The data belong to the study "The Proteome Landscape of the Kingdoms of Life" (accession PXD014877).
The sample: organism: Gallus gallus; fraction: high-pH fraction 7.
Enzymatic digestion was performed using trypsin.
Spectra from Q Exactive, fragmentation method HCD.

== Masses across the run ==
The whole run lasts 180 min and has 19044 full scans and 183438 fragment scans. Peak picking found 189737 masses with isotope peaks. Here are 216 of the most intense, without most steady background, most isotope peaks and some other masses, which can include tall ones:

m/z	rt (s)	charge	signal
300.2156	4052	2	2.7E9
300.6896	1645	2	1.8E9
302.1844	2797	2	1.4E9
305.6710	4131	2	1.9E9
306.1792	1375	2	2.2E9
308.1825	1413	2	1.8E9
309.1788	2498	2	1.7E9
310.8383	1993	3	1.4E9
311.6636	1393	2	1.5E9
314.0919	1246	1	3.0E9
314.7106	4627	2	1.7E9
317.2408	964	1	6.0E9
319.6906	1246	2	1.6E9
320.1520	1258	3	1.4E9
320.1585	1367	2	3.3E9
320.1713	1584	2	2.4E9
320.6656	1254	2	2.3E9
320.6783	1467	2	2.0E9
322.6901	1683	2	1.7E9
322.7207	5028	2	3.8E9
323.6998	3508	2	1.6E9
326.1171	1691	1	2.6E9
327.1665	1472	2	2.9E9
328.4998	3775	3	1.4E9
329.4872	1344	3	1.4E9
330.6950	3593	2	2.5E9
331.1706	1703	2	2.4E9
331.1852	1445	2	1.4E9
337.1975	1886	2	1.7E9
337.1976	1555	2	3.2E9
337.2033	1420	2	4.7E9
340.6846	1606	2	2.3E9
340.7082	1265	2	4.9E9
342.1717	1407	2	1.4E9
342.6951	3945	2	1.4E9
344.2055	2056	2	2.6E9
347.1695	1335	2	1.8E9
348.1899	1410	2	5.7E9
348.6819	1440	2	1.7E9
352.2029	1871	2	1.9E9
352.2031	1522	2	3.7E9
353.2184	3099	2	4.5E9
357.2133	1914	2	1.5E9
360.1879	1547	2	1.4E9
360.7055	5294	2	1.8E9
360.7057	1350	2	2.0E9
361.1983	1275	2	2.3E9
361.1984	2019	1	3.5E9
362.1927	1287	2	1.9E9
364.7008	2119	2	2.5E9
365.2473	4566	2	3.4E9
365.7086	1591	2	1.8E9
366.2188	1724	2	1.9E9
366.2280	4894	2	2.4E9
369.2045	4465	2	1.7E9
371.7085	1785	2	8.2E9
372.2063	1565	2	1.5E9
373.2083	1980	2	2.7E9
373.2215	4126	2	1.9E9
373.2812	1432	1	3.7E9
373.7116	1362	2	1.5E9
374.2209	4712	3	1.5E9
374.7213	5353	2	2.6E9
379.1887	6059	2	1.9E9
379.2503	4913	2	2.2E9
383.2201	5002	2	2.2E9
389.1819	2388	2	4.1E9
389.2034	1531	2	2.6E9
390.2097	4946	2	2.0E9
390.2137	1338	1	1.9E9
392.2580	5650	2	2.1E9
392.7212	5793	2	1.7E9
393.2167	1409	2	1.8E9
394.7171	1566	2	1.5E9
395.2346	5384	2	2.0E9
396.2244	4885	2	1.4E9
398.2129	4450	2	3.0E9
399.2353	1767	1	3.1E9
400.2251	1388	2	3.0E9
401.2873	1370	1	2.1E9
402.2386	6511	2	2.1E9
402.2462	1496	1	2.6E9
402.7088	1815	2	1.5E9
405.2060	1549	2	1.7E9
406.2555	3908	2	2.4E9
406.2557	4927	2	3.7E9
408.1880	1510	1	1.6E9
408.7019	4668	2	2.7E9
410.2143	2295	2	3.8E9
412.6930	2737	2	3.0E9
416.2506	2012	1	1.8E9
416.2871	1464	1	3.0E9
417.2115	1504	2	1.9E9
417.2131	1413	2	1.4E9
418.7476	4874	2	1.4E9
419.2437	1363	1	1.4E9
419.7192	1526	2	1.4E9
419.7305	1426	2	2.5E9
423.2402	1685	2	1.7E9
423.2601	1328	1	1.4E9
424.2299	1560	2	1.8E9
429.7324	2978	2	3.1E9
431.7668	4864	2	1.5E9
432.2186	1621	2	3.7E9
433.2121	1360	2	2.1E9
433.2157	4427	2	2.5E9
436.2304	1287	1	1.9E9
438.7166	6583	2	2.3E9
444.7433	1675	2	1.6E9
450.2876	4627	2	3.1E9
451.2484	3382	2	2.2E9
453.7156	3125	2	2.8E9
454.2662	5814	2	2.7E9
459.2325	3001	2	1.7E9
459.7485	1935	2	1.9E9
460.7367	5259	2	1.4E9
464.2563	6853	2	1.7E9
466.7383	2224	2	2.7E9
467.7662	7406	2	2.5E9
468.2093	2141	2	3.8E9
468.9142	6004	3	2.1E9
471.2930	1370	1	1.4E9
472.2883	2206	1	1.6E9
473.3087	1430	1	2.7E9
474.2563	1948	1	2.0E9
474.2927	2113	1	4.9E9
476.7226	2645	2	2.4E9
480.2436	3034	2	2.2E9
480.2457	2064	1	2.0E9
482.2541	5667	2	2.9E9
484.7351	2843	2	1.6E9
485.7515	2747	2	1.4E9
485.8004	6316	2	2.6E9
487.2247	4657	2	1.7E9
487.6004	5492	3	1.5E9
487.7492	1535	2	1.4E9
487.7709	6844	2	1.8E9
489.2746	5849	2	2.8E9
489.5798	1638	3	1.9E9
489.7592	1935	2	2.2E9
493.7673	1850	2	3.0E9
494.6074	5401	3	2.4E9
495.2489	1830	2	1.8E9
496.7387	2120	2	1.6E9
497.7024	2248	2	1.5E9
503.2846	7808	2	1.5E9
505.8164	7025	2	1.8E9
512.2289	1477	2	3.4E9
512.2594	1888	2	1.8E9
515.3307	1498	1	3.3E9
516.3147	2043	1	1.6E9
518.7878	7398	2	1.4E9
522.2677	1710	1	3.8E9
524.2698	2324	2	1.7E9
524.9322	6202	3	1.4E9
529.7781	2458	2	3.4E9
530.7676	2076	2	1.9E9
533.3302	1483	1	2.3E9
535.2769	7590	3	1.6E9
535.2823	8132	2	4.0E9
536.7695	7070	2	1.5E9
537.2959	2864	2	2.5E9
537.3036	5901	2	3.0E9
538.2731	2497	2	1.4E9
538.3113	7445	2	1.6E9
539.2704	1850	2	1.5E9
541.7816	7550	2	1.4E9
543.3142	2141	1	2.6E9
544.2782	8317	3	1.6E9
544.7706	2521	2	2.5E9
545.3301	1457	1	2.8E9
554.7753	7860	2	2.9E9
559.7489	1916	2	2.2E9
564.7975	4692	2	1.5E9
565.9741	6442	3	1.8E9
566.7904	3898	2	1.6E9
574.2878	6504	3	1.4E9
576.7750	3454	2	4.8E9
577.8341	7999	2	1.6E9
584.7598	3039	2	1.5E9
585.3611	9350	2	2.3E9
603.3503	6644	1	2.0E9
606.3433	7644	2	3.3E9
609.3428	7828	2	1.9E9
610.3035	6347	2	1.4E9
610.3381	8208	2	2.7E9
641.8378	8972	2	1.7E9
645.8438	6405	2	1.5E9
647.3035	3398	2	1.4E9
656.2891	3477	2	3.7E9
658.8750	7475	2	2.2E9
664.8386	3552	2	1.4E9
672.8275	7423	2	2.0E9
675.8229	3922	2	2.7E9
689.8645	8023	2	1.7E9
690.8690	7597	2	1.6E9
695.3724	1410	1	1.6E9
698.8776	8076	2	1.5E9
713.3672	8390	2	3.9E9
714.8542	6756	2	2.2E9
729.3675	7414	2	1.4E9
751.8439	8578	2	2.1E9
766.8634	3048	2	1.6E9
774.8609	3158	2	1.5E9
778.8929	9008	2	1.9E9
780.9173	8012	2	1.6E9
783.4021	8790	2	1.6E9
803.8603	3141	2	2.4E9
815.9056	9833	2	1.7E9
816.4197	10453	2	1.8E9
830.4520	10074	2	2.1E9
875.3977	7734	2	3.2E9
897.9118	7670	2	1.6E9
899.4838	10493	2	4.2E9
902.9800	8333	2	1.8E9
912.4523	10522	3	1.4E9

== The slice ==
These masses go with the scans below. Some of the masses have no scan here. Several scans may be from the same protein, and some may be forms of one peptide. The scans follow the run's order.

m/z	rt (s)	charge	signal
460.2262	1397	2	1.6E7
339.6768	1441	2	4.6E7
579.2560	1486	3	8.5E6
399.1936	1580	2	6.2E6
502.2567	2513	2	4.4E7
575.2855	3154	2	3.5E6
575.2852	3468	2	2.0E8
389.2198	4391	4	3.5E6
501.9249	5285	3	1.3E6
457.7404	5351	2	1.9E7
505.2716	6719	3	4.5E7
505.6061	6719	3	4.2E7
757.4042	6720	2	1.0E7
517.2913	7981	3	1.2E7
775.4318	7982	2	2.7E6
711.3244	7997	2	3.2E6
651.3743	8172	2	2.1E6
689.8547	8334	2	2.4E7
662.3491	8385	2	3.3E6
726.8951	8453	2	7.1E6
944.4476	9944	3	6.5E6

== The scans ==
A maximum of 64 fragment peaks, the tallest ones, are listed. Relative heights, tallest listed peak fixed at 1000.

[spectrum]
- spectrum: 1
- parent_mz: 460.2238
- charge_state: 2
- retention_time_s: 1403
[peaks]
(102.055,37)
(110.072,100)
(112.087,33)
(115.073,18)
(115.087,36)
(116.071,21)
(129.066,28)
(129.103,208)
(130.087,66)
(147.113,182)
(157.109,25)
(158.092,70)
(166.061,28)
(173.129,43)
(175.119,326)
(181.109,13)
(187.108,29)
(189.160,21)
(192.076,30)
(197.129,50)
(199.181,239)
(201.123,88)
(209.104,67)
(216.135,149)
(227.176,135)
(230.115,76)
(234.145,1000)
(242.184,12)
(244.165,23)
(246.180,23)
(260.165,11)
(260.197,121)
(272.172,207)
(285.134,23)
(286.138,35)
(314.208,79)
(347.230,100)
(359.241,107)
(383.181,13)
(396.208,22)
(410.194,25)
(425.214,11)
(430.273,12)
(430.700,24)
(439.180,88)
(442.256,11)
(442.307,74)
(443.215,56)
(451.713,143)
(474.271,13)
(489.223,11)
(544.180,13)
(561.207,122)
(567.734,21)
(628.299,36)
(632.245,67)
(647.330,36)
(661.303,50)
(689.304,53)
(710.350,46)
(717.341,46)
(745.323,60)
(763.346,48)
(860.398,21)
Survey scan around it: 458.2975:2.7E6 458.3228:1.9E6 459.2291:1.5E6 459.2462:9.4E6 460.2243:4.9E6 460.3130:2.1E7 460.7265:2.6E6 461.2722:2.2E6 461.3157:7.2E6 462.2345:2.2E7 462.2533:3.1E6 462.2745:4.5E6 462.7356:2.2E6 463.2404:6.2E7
Assignments:
102.055  imm E
112.087  imm R-NH3
157.109  y1-H2O
158.092  y1-NH3
175.119  y1
359.241  y3
451.713  precursor-NH3^2
474.271  y4
544.180  b4-NH3
561.207  b4
632.245  b5
745.323  b6
763.346  y6
Proposed sequence: RC(cam)EDALR
Reliability: confident

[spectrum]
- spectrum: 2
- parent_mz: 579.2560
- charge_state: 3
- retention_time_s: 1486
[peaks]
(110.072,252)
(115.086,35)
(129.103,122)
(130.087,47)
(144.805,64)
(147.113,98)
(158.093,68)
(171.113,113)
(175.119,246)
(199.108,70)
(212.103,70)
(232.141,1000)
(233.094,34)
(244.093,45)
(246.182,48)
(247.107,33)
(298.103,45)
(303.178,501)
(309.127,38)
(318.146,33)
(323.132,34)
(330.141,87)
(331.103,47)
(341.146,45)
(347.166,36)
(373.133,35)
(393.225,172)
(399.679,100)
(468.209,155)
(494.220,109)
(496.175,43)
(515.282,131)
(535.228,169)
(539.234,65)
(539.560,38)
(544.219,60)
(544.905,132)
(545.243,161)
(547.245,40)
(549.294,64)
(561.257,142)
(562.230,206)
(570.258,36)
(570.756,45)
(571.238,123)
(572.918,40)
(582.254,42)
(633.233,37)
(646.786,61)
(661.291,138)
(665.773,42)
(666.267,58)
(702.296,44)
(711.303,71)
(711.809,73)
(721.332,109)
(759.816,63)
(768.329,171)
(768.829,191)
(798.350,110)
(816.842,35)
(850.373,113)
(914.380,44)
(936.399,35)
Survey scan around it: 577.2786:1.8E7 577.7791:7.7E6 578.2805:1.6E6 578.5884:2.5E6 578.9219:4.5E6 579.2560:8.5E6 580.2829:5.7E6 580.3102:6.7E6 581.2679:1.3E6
Assignments:
110.072  imm H
158.093  y1-NH3
171.113  a2
175.119  y1
199.108  b2
303.178  y2
341.146  internal PNE
373.133  internal NEE
399.679  y6^2
468.209  y7^2
544.905  y13^3
545.243  y13^3 M+1
547.245  y4
571.238  b5
572.918  precursor-NH3^3
646.786  y10^2
661.291  y5
702.296  y11-H2O^2
711.303  y11^2
711.809  y11^2 M+1
759.816  y12-NH3^2
768.329  y12^2
768.829  y12^2 M+1
798.350  y6
936.399  b8
Proposed sequence: TPNEEIDHHNEDQR picked at isotope +2
Reliability: confident

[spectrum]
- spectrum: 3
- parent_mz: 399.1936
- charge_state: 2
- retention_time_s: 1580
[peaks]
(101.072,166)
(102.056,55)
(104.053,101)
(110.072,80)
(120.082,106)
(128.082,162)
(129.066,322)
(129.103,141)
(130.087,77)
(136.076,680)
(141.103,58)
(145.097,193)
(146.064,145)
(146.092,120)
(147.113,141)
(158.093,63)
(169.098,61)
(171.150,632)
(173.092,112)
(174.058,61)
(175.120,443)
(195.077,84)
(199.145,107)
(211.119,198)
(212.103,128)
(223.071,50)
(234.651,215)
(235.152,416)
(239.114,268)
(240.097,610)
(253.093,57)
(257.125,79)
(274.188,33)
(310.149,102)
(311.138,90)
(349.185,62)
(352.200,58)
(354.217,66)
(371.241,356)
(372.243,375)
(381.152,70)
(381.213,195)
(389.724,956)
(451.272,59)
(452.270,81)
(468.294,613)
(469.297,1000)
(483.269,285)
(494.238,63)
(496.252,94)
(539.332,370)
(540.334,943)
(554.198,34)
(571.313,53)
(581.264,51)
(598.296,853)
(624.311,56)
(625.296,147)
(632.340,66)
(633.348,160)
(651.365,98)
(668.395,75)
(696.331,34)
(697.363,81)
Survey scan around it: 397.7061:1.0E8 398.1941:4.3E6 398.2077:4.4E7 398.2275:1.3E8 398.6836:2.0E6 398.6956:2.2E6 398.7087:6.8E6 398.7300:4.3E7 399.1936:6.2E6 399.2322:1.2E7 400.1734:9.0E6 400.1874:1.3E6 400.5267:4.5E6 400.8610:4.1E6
Assignments:
102.056  imm E
120.082  imm F
145.097  a2
158.093  y1-NH3
173.092  b2
175.120  y1
349.185  y3
496.252  y4
625.296  y5
696.331  y6
Proposed sequence: TAEFSSR
Reliability: likely

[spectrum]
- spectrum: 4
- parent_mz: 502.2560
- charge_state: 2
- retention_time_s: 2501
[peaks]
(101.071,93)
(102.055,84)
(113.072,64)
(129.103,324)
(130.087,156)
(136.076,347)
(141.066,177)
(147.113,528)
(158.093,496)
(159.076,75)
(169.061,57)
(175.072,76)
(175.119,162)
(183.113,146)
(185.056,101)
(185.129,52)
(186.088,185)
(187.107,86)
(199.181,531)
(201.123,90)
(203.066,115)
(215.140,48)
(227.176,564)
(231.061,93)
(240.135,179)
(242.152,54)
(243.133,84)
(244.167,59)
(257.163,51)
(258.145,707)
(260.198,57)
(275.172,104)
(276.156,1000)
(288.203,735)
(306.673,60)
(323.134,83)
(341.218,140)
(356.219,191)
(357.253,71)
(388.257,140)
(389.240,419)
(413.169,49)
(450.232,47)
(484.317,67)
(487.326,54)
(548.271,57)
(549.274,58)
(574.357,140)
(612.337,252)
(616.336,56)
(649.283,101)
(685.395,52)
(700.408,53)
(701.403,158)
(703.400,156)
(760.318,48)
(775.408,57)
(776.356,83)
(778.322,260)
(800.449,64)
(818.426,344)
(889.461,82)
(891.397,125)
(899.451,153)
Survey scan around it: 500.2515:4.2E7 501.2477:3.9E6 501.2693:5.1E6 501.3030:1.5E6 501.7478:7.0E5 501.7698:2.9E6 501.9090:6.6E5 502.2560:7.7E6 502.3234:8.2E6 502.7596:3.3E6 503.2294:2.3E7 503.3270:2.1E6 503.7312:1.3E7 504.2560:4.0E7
Assignments:
101.071  imm Q
102.055  imm E
129.103  y1-H2O
130.087  y1-NH3
147.113  y1
158.093  a2
169.061  b2-NH3
186.088  b2
244.167  y4^2
257.163  y2-H2O
258.145  y2-NH3
275.172  y2
341.218  internal VLQ
388.257  y3
487.326  y4
574.357  y5
685.395  y6-H2O
703.400  y6
818.426  y7
889.461  y8
Proposed sequence: NADESVLQK
Reliability: confident

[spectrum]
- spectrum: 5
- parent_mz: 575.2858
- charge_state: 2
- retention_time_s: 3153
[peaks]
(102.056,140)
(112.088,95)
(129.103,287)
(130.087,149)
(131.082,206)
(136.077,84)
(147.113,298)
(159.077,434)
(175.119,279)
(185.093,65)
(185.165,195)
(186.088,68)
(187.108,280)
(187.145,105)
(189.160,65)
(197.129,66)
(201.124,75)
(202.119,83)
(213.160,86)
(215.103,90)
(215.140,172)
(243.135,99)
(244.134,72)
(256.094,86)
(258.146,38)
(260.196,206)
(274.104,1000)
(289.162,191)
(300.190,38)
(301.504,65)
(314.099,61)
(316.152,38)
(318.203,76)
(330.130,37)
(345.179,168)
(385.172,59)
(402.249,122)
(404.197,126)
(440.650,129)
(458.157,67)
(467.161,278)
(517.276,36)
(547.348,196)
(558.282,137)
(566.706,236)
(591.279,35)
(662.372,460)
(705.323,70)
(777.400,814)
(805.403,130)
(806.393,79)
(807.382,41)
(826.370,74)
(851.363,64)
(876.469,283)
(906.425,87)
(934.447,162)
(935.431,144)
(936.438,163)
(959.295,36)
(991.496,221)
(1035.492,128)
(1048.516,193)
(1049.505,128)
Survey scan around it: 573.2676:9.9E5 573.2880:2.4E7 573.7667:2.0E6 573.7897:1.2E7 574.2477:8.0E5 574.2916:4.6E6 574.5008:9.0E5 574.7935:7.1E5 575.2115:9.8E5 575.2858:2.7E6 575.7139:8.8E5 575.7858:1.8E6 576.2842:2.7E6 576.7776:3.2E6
Assignments:
129.103  y1-H2O
130.087  y1-NH3
131.082  a2
147.113  y1
159.077  b2
185.165  internal VL-CO
187.108  internal DV-CO
201.124  internal TV
213.160  internal VL
215.103  internal DV
256.094  b3-H2O
260.196  y2
274.104  b3
330.130  internal DVD
547.348  y5
662.372  y6
777.400  y7
876.469  y8
991.496  y9
1048.516  y10
Proposed sequence: TGDVDDSTVLK
Reliability: confident

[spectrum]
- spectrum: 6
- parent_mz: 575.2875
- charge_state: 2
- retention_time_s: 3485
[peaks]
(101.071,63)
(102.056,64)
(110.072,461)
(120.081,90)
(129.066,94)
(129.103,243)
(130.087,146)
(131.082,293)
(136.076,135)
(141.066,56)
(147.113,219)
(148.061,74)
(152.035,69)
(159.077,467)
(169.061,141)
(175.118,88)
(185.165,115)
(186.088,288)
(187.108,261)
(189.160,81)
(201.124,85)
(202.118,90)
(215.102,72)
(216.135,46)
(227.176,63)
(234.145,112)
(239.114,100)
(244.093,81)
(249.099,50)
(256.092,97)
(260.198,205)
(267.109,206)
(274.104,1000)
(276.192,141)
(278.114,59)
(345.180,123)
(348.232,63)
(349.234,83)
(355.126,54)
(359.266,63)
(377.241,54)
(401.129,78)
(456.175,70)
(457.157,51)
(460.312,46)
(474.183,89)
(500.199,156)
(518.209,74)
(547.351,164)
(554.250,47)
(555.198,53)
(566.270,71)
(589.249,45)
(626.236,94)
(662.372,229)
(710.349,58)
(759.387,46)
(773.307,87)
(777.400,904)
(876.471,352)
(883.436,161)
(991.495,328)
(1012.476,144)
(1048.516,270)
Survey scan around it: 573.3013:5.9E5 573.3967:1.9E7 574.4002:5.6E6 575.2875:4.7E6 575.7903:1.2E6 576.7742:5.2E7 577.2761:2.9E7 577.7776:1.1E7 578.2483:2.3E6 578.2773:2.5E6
The same precursor as scan 5, but 6 min later. Recurring here: that scan's y1, y2, y5, y6, y7, y8, y9 and y10.
Assignments:
129.103  y1-H2O
130.087  y1-NH3
131.082  a2
141.066  b2-H2O
147.113  y1
159.077  b2
187.108  internal DV-CO
201.124  internal TV
215.102  internal DV
256.092  b3-H2O
260.198  y2
274.104  b3
359.266  y3
460.312  y4
547.351  y5
662.372  y6
759.387  y7-H2O
777.400  y7
876.471  y8
991.495  y9
1048.516  y10
Proposed sequence: TGDVDDSTVLK
Reliability: confident

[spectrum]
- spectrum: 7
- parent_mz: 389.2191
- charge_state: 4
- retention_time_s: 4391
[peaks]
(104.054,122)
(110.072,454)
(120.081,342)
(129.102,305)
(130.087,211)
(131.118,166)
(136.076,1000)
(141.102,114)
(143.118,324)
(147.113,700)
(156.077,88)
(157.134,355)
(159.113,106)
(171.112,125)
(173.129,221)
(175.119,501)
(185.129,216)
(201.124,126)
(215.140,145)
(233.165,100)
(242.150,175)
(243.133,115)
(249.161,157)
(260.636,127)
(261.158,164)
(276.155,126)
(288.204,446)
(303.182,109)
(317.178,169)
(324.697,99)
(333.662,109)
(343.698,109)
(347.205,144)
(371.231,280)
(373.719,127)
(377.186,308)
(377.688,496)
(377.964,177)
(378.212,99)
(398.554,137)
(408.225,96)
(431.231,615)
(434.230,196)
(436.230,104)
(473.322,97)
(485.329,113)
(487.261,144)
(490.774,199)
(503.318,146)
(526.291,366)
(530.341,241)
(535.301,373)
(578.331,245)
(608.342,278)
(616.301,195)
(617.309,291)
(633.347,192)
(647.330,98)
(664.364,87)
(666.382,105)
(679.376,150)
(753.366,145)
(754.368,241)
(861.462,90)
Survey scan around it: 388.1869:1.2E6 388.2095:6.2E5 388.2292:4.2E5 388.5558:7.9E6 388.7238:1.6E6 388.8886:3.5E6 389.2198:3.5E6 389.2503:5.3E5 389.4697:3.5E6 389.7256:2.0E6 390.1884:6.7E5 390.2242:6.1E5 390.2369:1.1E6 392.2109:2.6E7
Assignments:
110.072  imm H
136.076  imm Y
175.119  y1
260.636  b4^2
276.155  b2-H2O
288.204  y2
317.178  b5^2
347.205  y5^2
373.719  b6^2
431.231  b7^2
530.341  y4
633.347  b5
861.462  b7
Proposed sequence: HRPELIDYNKLR
Reliability: confident

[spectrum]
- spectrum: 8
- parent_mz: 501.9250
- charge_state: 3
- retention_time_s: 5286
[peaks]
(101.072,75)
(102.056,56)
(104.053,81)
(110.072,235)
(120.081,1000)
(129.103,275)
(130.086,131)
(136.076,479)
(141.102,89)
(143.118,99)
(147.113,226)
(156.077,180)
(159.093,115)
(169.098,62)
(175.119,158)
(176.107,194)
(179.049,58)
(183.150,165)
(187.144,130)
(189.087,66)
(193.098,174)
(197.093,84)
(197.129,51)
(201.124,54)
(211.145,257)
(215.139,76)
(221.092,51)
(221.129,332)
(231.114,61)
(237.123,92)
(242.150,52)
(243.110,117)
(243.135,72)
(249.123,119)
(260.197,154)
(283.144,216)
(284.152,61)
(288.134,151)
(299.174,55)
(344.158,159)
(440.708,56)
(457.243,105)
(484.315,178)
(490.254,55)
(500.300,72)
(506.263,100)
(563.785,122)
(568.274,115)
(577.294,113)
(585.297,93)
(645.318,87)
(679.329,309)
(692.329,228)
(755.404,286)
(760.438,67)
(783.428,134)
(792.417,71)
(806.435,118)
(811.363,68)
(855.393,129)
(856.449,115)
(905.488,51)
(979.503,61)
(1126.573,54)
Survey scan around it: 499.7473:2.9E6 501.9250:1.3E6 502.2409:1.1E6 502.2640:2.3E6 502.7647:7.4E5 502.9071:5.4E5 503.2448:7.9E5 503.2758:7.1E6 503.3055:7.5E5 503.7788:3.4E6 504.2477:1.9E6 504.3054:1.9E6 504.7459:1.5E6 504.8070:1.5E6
Assignments:
120.081  imm F
136.076  imm Y
175.119  y1
187.144  a2
197.129  b2-H2O
215.139  b2
490.254  y7^2
563.785  y8^2
645.318  y9^2
979.503  y7
1126.573  y8
Proposed sequence: ITYFDK(cam)NYNLR
Reliability: unlikely

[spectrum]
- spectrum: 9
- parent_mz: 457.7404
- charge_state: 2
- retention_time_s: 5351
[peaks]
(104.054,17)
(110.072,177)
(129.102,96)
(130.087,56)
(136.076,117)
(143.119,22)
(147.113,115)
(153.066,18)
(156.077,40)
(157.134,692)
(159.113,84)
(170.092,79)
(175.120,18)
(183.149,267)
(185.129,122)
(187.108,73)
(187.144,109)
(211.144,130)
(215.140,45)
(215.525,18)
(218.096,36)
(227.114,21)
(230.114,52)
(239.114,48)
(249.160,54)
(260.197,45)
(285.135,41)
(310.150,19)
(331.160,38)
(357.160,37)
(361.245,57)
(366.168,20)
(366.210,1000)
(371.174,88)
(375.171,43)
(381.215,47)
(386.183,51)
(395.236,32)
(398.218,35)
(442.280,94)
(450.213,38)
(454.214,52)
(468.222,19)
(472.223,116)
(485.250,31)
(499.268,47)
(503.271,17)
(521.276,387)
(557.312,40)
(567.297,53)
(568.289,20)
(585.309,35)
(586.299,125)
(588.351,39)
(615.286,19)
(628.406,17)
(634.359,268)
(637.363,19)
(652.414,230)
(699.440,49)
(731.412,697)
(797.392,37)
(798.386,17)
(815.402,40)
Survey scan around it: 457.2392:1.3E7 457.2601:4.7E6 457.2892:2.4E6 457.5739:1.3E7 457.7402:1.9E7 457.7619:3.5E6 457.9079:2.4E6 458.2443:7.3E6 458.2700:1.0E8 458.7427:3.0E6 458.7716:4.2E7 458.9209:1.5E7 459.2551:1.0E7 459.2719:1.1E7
Assignments:
110.072  imm H
159.113  a2
187.108  b2
230.114  y2
331.160  y3
450.213  y4-H2O
468.222  y4
615.286  y5
797.392  y7-H2O
798.386  y7-NH3
815.402  y7
Proposed sequence: VSLFHTPN
Reliability: probable

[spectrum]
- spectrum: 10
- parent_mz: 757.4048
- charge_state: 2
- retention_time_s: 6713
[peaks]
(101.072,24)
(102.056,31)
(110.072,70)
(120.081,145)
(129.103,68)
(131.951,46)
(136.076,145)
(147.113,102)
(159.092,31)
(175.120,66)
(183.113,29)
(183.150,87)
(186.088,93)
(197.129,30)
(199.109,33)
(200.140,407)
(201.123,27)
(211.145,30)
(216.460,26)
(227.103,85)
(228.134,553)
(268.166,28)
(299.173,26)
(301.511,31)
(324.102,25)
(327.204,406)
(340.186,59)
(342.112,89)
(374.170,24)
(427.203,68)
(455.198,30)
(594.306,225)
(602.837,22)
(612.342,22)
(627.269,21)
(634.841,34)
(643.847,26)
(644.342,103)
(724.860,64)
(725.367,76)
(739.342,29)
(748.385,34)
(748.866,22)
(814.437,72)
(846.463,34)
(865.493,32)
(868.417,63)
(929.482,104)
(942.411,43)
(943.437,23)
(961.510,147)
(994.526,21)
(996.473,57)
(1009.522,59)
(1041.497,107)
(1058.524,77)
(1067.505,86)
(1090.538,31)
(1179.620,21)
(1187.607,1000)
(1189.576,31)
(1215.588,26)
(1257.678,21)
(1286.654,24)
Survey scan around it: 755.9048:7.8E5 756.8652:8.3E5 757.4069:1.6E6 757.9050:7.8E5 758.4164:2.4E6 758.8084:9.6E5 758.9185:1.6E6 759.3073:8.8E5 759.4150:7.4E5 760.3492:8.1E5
Assignments:
102.056  imm E
110.072  imm H
120.081  imm F
129.103  y1-H2O
147.113  y1
183.113  internal IS-H2O
197.129  internal VP
199.109  internal PE-CO
200.140  a2
201.123  internal IS
227.103  internal PE
228.134  b2
327.204  b3
374.170  internal PEF
594.306  y11^2
634.841  y12-H2O^2
643.847  y12^2
644.342  y6
814.437  y8
961.510  y9
1090.538  y10
1187.607  y11
1286.654  y12
Proposed sequence: NLVPEFGISSSHVK
Reliability: probable

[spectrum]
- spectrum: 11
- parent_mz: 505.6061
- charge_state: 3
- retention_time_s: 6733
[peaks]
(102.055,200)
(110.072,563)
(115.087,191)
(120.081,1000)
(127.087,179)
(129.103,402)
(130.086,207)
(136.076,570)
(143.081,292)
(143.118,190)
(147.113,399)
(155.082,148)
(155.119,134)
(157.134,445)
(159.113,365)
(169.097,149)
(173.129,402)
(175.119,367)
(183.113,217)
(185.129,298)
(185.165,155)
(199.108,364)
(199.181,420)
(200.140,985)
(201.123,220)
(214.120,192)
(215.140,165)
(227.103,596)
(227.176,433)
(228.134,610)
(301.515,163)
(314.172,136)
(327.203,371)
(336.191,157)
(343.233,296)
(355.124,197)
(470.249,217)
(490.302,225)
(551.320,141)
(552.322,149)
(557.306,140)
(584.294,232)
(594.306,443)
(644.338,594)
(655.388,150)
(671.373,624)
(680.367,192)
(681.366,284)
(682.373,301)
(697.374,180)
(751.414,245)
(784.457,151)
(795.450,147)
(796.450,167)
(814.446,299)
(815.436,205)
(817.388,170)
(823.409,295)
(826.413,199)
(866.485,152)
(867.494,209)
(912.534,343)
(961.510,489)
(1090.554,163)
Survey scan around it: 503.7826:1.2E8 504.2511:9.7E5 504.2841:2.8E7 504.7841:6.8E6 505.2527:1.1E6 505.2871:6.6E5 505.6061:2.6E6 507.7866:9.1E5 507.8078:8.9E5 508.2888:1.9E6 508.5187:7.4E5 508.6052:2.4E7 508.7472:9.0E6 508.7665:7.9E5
Assignments:
102.055  imm E
110.072  imm H
120.081  imm F
129.103  y1-H2O
130.086  y1-NH3
147.113  y1
200.140  a2
228.134  b2
327.203  b3
557.306  y5
594.306  y11^2
644.338  y6
814.446  y8
961.510  y9
1090.554  y10
Proposed sequence: NLVPEFGISSSHVK picked at isotope +1
Reliability: confident

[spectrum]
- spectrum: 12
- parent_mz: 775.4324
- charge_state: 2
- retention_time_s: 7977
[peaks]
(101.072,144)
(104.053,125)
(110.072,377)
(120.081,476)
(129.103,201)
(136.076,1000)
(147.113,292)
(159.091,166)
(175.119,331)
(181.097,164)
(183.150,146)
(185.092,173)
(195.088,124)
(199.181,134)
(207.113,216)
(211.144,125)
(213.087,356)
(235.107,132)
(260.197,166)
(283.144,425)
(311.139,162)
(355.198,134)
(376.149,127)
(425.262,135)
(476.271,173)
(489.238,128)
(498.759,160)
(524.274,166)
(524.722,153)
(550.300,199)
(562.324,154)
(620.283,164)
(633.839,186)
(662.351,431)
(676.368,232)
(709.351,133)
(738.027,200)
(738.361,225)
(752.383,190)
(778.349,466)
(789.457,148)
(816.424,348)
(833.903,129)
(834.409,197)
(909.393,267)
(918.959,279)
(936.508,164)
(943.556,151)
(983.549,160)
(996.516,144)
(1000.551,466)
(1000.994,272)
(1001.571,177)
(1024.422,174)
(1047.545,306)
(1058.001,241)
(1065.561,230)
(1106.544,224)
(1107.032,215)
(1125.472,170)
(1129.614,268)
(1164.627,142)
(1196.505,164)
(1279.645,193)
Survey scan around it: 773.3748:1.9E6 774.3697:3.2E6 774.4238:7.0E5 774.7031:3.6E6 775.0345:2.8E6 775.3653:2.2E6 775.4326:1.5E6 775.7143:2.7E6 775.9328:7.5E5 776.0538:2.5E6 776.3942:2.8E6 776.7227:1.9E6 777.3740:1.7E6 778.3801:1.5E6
Assignments:
110.072  imm H
129.103  y1-H2O
147.113  y1
199.181  a2
260.197  y2
355.198  internal PGSL
476.271  y4
550.300  b5
633.839  y12^2
662.351  y13^2
943.556  y9
983.549  y10-NH3
1129.614  y11
Proposed sequence: LIGHEGPGSLLSELK
Reliability: confident

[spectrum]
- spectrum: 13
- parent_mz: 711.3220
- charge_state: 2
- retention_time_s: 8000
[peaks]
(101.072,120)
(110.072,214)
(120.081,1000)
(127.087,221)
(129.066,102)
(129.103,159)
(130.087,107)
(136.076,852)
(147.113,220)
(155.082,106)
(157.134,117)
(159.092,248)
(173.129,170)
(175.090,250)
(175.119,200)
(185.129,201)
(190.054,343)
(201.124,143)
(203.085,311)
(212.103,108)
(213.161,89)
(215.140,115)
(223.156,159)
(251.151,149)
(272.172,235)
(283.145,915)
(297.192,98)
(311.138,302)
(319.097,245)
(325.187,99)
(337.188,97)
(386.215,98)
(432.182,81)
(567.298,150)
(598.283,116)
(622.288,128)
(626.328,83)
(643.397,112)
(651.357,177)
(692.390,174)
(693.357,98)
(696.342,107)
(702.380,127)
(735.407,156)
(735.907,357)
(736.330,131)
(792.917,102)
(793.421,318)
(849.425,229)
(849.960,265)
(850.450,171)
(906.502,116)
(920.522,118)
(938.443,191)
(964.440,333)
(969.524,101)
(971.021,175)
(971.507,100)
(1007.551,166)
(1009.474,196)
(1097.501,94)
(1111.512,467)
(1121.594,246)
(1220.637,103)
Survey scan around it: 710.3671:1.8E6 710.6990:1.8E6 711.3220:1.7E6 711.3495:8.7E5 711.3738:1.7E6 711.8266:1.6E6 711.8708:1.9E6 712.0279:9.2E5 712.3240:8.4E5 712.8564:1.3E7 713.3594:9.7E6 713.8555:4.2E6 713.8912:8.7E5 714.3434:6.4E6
Assignments:
101.072  imm Q
120.081  imm F
129.103  y1-H2O
130.087  y1-NH3
136.076  imm Y
147.113  y1
283.145  a2
311.138  b2
622.288  y5
736.330  y6
964.440  y8
1111.512  y9
Proposed sequence: FYFDLNSEQMK
Reliability: confident

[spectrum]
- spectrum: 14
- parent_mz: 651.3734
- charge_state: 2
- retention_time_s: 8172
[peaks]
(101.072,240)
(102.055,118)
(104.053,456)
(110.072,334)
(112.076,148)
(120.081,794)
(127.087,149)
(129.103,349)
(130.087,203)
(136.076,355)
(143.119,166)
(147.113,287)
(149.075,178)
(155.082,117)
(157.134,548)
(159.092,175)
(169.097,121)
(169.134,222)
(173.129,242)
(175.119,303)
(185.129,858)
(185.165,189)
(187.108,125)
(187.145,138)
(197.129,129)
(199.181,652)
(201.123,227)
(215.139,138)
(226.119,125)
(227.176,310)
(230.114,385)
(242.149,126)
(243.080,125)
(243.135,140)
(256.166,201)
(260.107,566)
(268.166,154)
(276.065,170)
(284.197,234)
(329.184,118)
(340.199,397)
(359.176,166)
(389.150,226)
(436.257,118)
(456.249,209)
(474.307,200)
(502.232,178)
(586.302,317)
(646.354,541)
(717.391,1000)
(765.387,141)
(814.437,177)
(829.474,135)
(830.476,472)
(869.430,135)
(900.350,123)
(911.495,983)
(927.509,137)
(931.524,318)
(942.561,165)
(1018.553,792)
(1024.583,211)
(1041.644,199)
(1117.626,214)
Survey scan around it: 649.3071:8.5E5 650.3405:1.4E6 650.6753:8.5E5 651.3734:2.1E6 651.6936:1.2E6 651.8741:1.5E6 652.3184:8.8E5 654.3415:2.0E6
Assignments:
157.134  a2
175.119  y1
185.129  b2
242.149  internal IAG
284.197  b3
474.307  y4
646.354  y6
717.391  y7
830.476  y8
931.524  y9
1018.553  y10
1117.626  y11
Proposed sequence: ALVSTIAGDIVSR
Reliability: confident

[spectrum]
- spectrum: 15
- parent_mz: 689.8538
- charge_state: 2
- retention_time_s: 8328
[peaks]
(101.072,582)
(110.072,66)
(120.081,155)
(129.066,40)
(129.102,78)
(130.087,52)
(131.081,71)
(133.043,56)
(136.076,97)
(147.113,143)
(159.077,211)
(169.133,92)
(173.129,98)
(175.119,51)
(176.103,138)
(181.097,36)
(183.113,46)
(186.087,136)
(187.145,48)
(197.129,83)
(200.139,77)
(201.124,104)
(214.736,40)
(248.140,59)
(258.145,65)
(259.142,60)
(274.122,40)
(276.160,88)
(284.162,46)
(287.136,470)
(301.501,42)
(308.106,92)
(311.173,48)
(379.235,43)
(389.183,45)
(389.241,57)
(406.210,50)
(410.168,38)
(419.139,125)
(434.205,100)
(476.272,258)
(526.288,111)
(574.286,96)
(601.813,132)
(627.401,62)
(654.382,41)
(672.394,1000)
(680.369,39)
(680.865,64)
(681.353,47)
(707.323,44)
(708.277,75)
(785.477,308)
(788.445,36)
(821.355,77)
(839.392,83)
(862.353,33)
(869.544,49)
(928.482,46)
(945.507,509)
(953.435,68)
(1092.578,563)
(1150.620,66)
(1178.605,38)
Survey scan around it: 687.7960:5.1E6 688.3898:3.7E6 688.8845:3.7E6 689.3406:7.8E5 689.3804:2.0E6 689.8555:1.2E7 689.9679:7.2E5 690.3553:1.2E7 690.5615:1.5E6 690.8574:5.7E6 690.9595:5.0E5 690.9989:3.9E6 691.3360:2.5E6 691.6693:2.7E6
Assignments:
101.072  imm Q
120.081  imm F
129.102  y1-H2O
130.087  y1-NH3
131.081  a2
133.043  imm C(cam)
147.113  y1
159.077  b2
169.133  internal PV-CO
173.129  internal SL-CO
183.113  internal SL-H2O
186.087  internal GQ
197.129  internal PV
201.124  internal SL
258.145  y2-H2O
259.142  a3
274.122  internal C(cam)L
276.160  y2
284.162  internal PVS
287.136  b3
308.106  internal FC(cam)
389.241  y3
406.210  a4
434.205  b4
476.272  y4
526.288  internal PVSLE
601.813  y10-H2O^2
654.382  y6-H2O
672.394  y6
707.323  b6
785.477  y7
928.482  y8-NH3
945.507  y8
1092.578  y9
Proposed sequence: TGQFC(cam)LPVSLEK
Reliability: confident

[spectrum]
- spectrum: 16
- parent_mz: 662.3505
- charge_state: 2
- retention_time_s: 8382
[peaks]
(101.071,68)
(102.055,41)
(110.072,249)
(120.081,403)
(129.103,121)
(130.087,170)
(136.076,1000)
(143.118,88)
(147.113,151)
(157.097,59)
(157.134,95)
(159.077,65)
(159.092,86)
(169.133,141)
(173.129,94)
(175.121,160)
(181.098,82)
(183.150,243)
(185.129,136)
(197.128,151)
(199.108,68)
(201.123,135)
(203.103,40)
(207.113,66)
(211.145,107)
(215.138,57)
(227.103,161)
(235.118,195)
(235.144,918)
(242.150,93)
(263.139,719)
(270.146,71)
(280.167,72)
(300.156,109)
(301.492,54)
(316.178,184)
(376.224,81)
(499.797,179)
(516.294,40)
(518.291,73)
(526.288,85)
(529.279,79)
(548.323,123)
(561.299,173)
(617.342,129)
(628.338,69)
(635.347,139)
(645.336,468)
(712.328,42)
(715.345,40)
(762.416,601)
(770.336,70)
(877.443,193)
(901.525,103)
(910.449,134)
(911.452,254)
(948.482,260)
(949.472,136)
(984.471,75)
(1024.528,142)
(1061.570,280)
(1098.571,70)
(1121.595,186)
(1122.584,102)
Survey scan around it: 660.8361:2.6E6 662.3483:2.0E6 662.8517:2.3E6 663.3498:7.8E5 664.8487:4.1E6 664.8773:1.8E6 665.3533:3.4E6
Assignments:
120.081  imm F
129.103  y1-H2O
130.087  y1-NH3
136.076  imm Y
147.113  y1
157.134  internal LA-CO
173.129  internal IS-CO
185.129  internal LA
201.123  internal IS
235.144  a2
263.139  b2
300.156  internal LAD
376.224  b3
518.291  y5
529.279  internal PFNGI
762.416  y7
877.443  y8
948.482  y9
1061.570  y10
Proposed sequence: YVLADPFNGISK
Reliability: confident

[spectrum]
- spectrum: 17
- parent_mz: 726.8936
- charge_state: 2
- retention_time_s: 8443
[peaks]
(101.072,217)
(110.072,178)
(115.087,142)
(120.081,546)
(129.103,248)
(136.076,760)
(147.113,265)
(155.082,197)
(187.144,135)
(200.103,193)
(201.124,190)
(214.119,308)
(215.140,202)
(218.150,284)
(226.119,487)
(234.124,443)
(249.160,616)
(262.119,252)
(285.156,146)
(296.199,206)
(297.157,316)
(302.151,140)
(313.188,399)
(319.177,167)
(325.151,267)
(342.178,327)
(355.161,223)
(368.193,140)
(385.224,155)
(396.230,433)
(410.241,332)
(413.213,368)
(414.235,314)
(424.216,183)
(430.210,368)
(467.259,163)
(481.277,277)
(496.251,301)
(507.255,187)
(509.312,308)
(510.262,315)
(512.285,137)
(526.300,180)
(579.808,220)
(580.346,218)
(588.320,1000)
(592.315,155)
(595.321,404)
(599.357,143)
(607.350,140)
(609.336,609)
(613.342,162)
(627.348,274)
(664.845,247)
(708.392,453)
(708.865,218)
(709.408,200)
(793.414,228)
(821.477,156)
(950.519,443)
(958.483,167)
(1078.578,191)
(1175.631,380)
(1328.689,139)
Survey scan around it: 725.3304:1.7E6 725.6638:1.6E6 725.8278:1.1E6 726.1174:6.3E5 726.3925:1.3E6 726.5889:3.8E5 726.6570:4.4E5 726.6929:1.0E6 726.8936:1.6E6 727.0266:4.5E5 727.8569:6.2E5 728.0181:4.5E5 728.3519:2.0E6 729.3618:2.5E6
Assignments:
101.072  imm Q
120.081  imm F
129.103  y1-H2O
136.076  imm Y
147.113  y1
201.124  y2-NH3
218.150  y2
249.160  a2
355.161  internal PQE
579.808  y10-NH3^2
588.320  y10^2
607.350  y5
821.477  y7
950.519  y8
1078.578  y9
1175.631  y10
Proposed sequence: LYPQETLFLEAK picked at isotope +1
Reliability: confident

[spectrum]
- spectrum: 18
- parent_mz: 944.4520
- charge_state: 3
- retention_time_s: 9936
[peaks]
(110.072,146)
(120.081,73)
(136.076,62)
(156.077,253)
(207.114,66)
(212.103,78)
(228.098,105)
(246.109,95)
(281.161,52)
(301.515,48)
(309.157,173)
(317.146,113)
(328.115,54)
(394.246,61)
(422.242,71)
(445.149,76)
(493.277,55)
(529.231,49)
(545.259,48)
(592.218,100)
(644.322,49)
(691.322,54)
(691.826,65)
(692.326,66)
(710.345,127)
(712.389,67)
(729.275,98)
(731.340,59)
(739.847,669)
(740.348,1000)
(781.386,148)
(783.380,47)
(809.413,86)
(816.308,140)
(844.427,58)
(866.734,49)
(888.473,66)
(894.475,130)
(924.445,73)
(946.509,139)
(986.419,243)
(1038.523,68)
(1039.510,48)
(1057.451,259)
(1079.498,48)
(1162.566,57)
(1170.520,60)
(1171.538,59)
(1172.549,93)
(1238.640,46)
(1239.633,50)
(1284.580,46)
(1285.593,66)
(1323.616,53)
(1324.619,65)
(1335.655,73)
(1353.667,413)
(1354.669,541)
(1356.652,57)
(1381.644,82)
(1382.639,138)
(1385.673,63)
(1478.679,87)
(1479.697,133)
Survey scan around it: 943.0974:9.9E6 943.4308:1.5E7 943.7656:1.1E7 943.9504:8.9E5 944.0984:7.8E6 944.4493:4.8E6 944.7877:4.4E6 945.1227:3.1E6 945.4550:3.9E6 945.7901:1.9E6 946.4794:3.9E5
Assignments:
110.072  imm H
120.081  imm F
156.077  y1
212.103  internal PN
228.098  b3-H2O
246.109  b3
309.157  internal PPN
317.146  b4
422.242  internal PPNI
445.149  y3
493.277  internal PPNIA
529.231  y9^2
545.259  b6
592.218  y4
644.322  b7
691.322  y12^2
691.826  y12^2 M+1
692.326  y12^2 M+2
729.275  y5
731.340  y13-NH3^2
739.847  y13^2
740.348  y13^2 M+1
781.386  b8
816.308  y6
894.475  b9
986.419  y8
1038.523  b11
1057.451  y9
1238.640  b13
1239.633  b13 M+1
1284.580  y11
1285.593  y11 M+1
1335.655  b14-H2O
1353.667  b14
1354.669  b14 M+1
1381.644  y12
1382.639  y12 M+1
1478.679  y13
Proposed sequence: SSAALDVHIGSLSDPPNIAGLSHFC(cam)EH
Reliability: confident

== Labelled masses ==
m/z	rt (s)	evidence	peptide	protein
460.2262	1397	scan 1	RC(cam)EDALR	DOCK7
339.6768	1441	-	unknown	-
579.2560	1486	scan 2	TPNEEIDHHNEDQR picked at isotope +2	DOCK7
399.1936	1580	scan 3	TAEFSSR (uncertain)	FAF1, if the peptide is right
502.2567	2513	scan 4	NADESVLQK	DOCK7
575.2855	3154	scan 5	TGDVDDSTVLK	FAF1
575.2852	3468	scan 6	TGDVDDSTVLK	FAF1
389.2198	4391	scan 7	HRPELIDYNKLR	actn1
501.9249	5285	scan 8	ITYFDK(cam)NYNLR (only a guess)	DOCK7, if the peptide is right
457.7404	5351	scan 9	VSLFHTPN	PGS1
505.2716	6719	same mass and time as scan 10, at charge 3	NLVPEFGISSSHVK	PGS1
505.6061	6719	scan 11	NLVPEFGISSSHVK picked at isotope +1	PGS1
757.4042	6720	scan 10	NLVPEFGISSSHVK	PGS1
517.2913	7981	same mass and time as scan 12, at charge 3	LIGHEGPGSLLSELK	IDE (or a close relative)
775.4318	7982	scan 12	LIGHEGPGSLLSELK	IDE (or a close relative)
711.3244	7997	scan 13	FYFDLNSEQMK	DOCK7
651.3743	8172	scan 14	ALVSTIAGDIVSR	DOCK7
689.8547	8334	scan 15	TGQFC(cam)LPVSLEK	DOCK7
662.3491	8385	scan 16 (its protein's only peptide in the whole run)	YVLADPFNGISK	MFSD6 (rests on one peptide)
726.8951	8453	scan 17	LYPQETLFLEAK picked at isotope +1	FAF1
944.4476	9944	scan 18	SSAALDVHIGSLSDPPNIAGLSHFC(cam)EH	IDE

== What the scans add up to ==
- Scans 1, 2, 4, 13, 14 and 15: 6 peptides of Dedicator of cytokinesis 7 (DOCK7, A0A8V0ZYC9). These scans cover residues 214-227, 300-310, 682-693, 1053-1065, 1344-1352 and 2068-2074 of its 2137 residues. Scan 8 may belong here too.
- Scans 5, 6 and 17: 2 peptides of FAS-associated factor 1 (FAF1, A0A1D5NY89). These scans cover residues 148-158 and 638-649 of its 650 residues. Scan 3 may belong here too.
- Scans 9, 10 and 11: 2 peptides of CDP-diacylglycerol--glycerol-3-phosphate 3-phosphatidyltransferase, mitochondrial (PGS1, Q5ZHN9). These scans cover residues 82-95 and 189-196 of its 557 residues.
- Scans 12 and 18: 2 peptides of Insulin-degrading enzyme (IDE, P14735, Homo sapiens). These scans cover residues 86-112 and 337-351 of its 1019 residues. 1 of the peptides could also come from a close relative.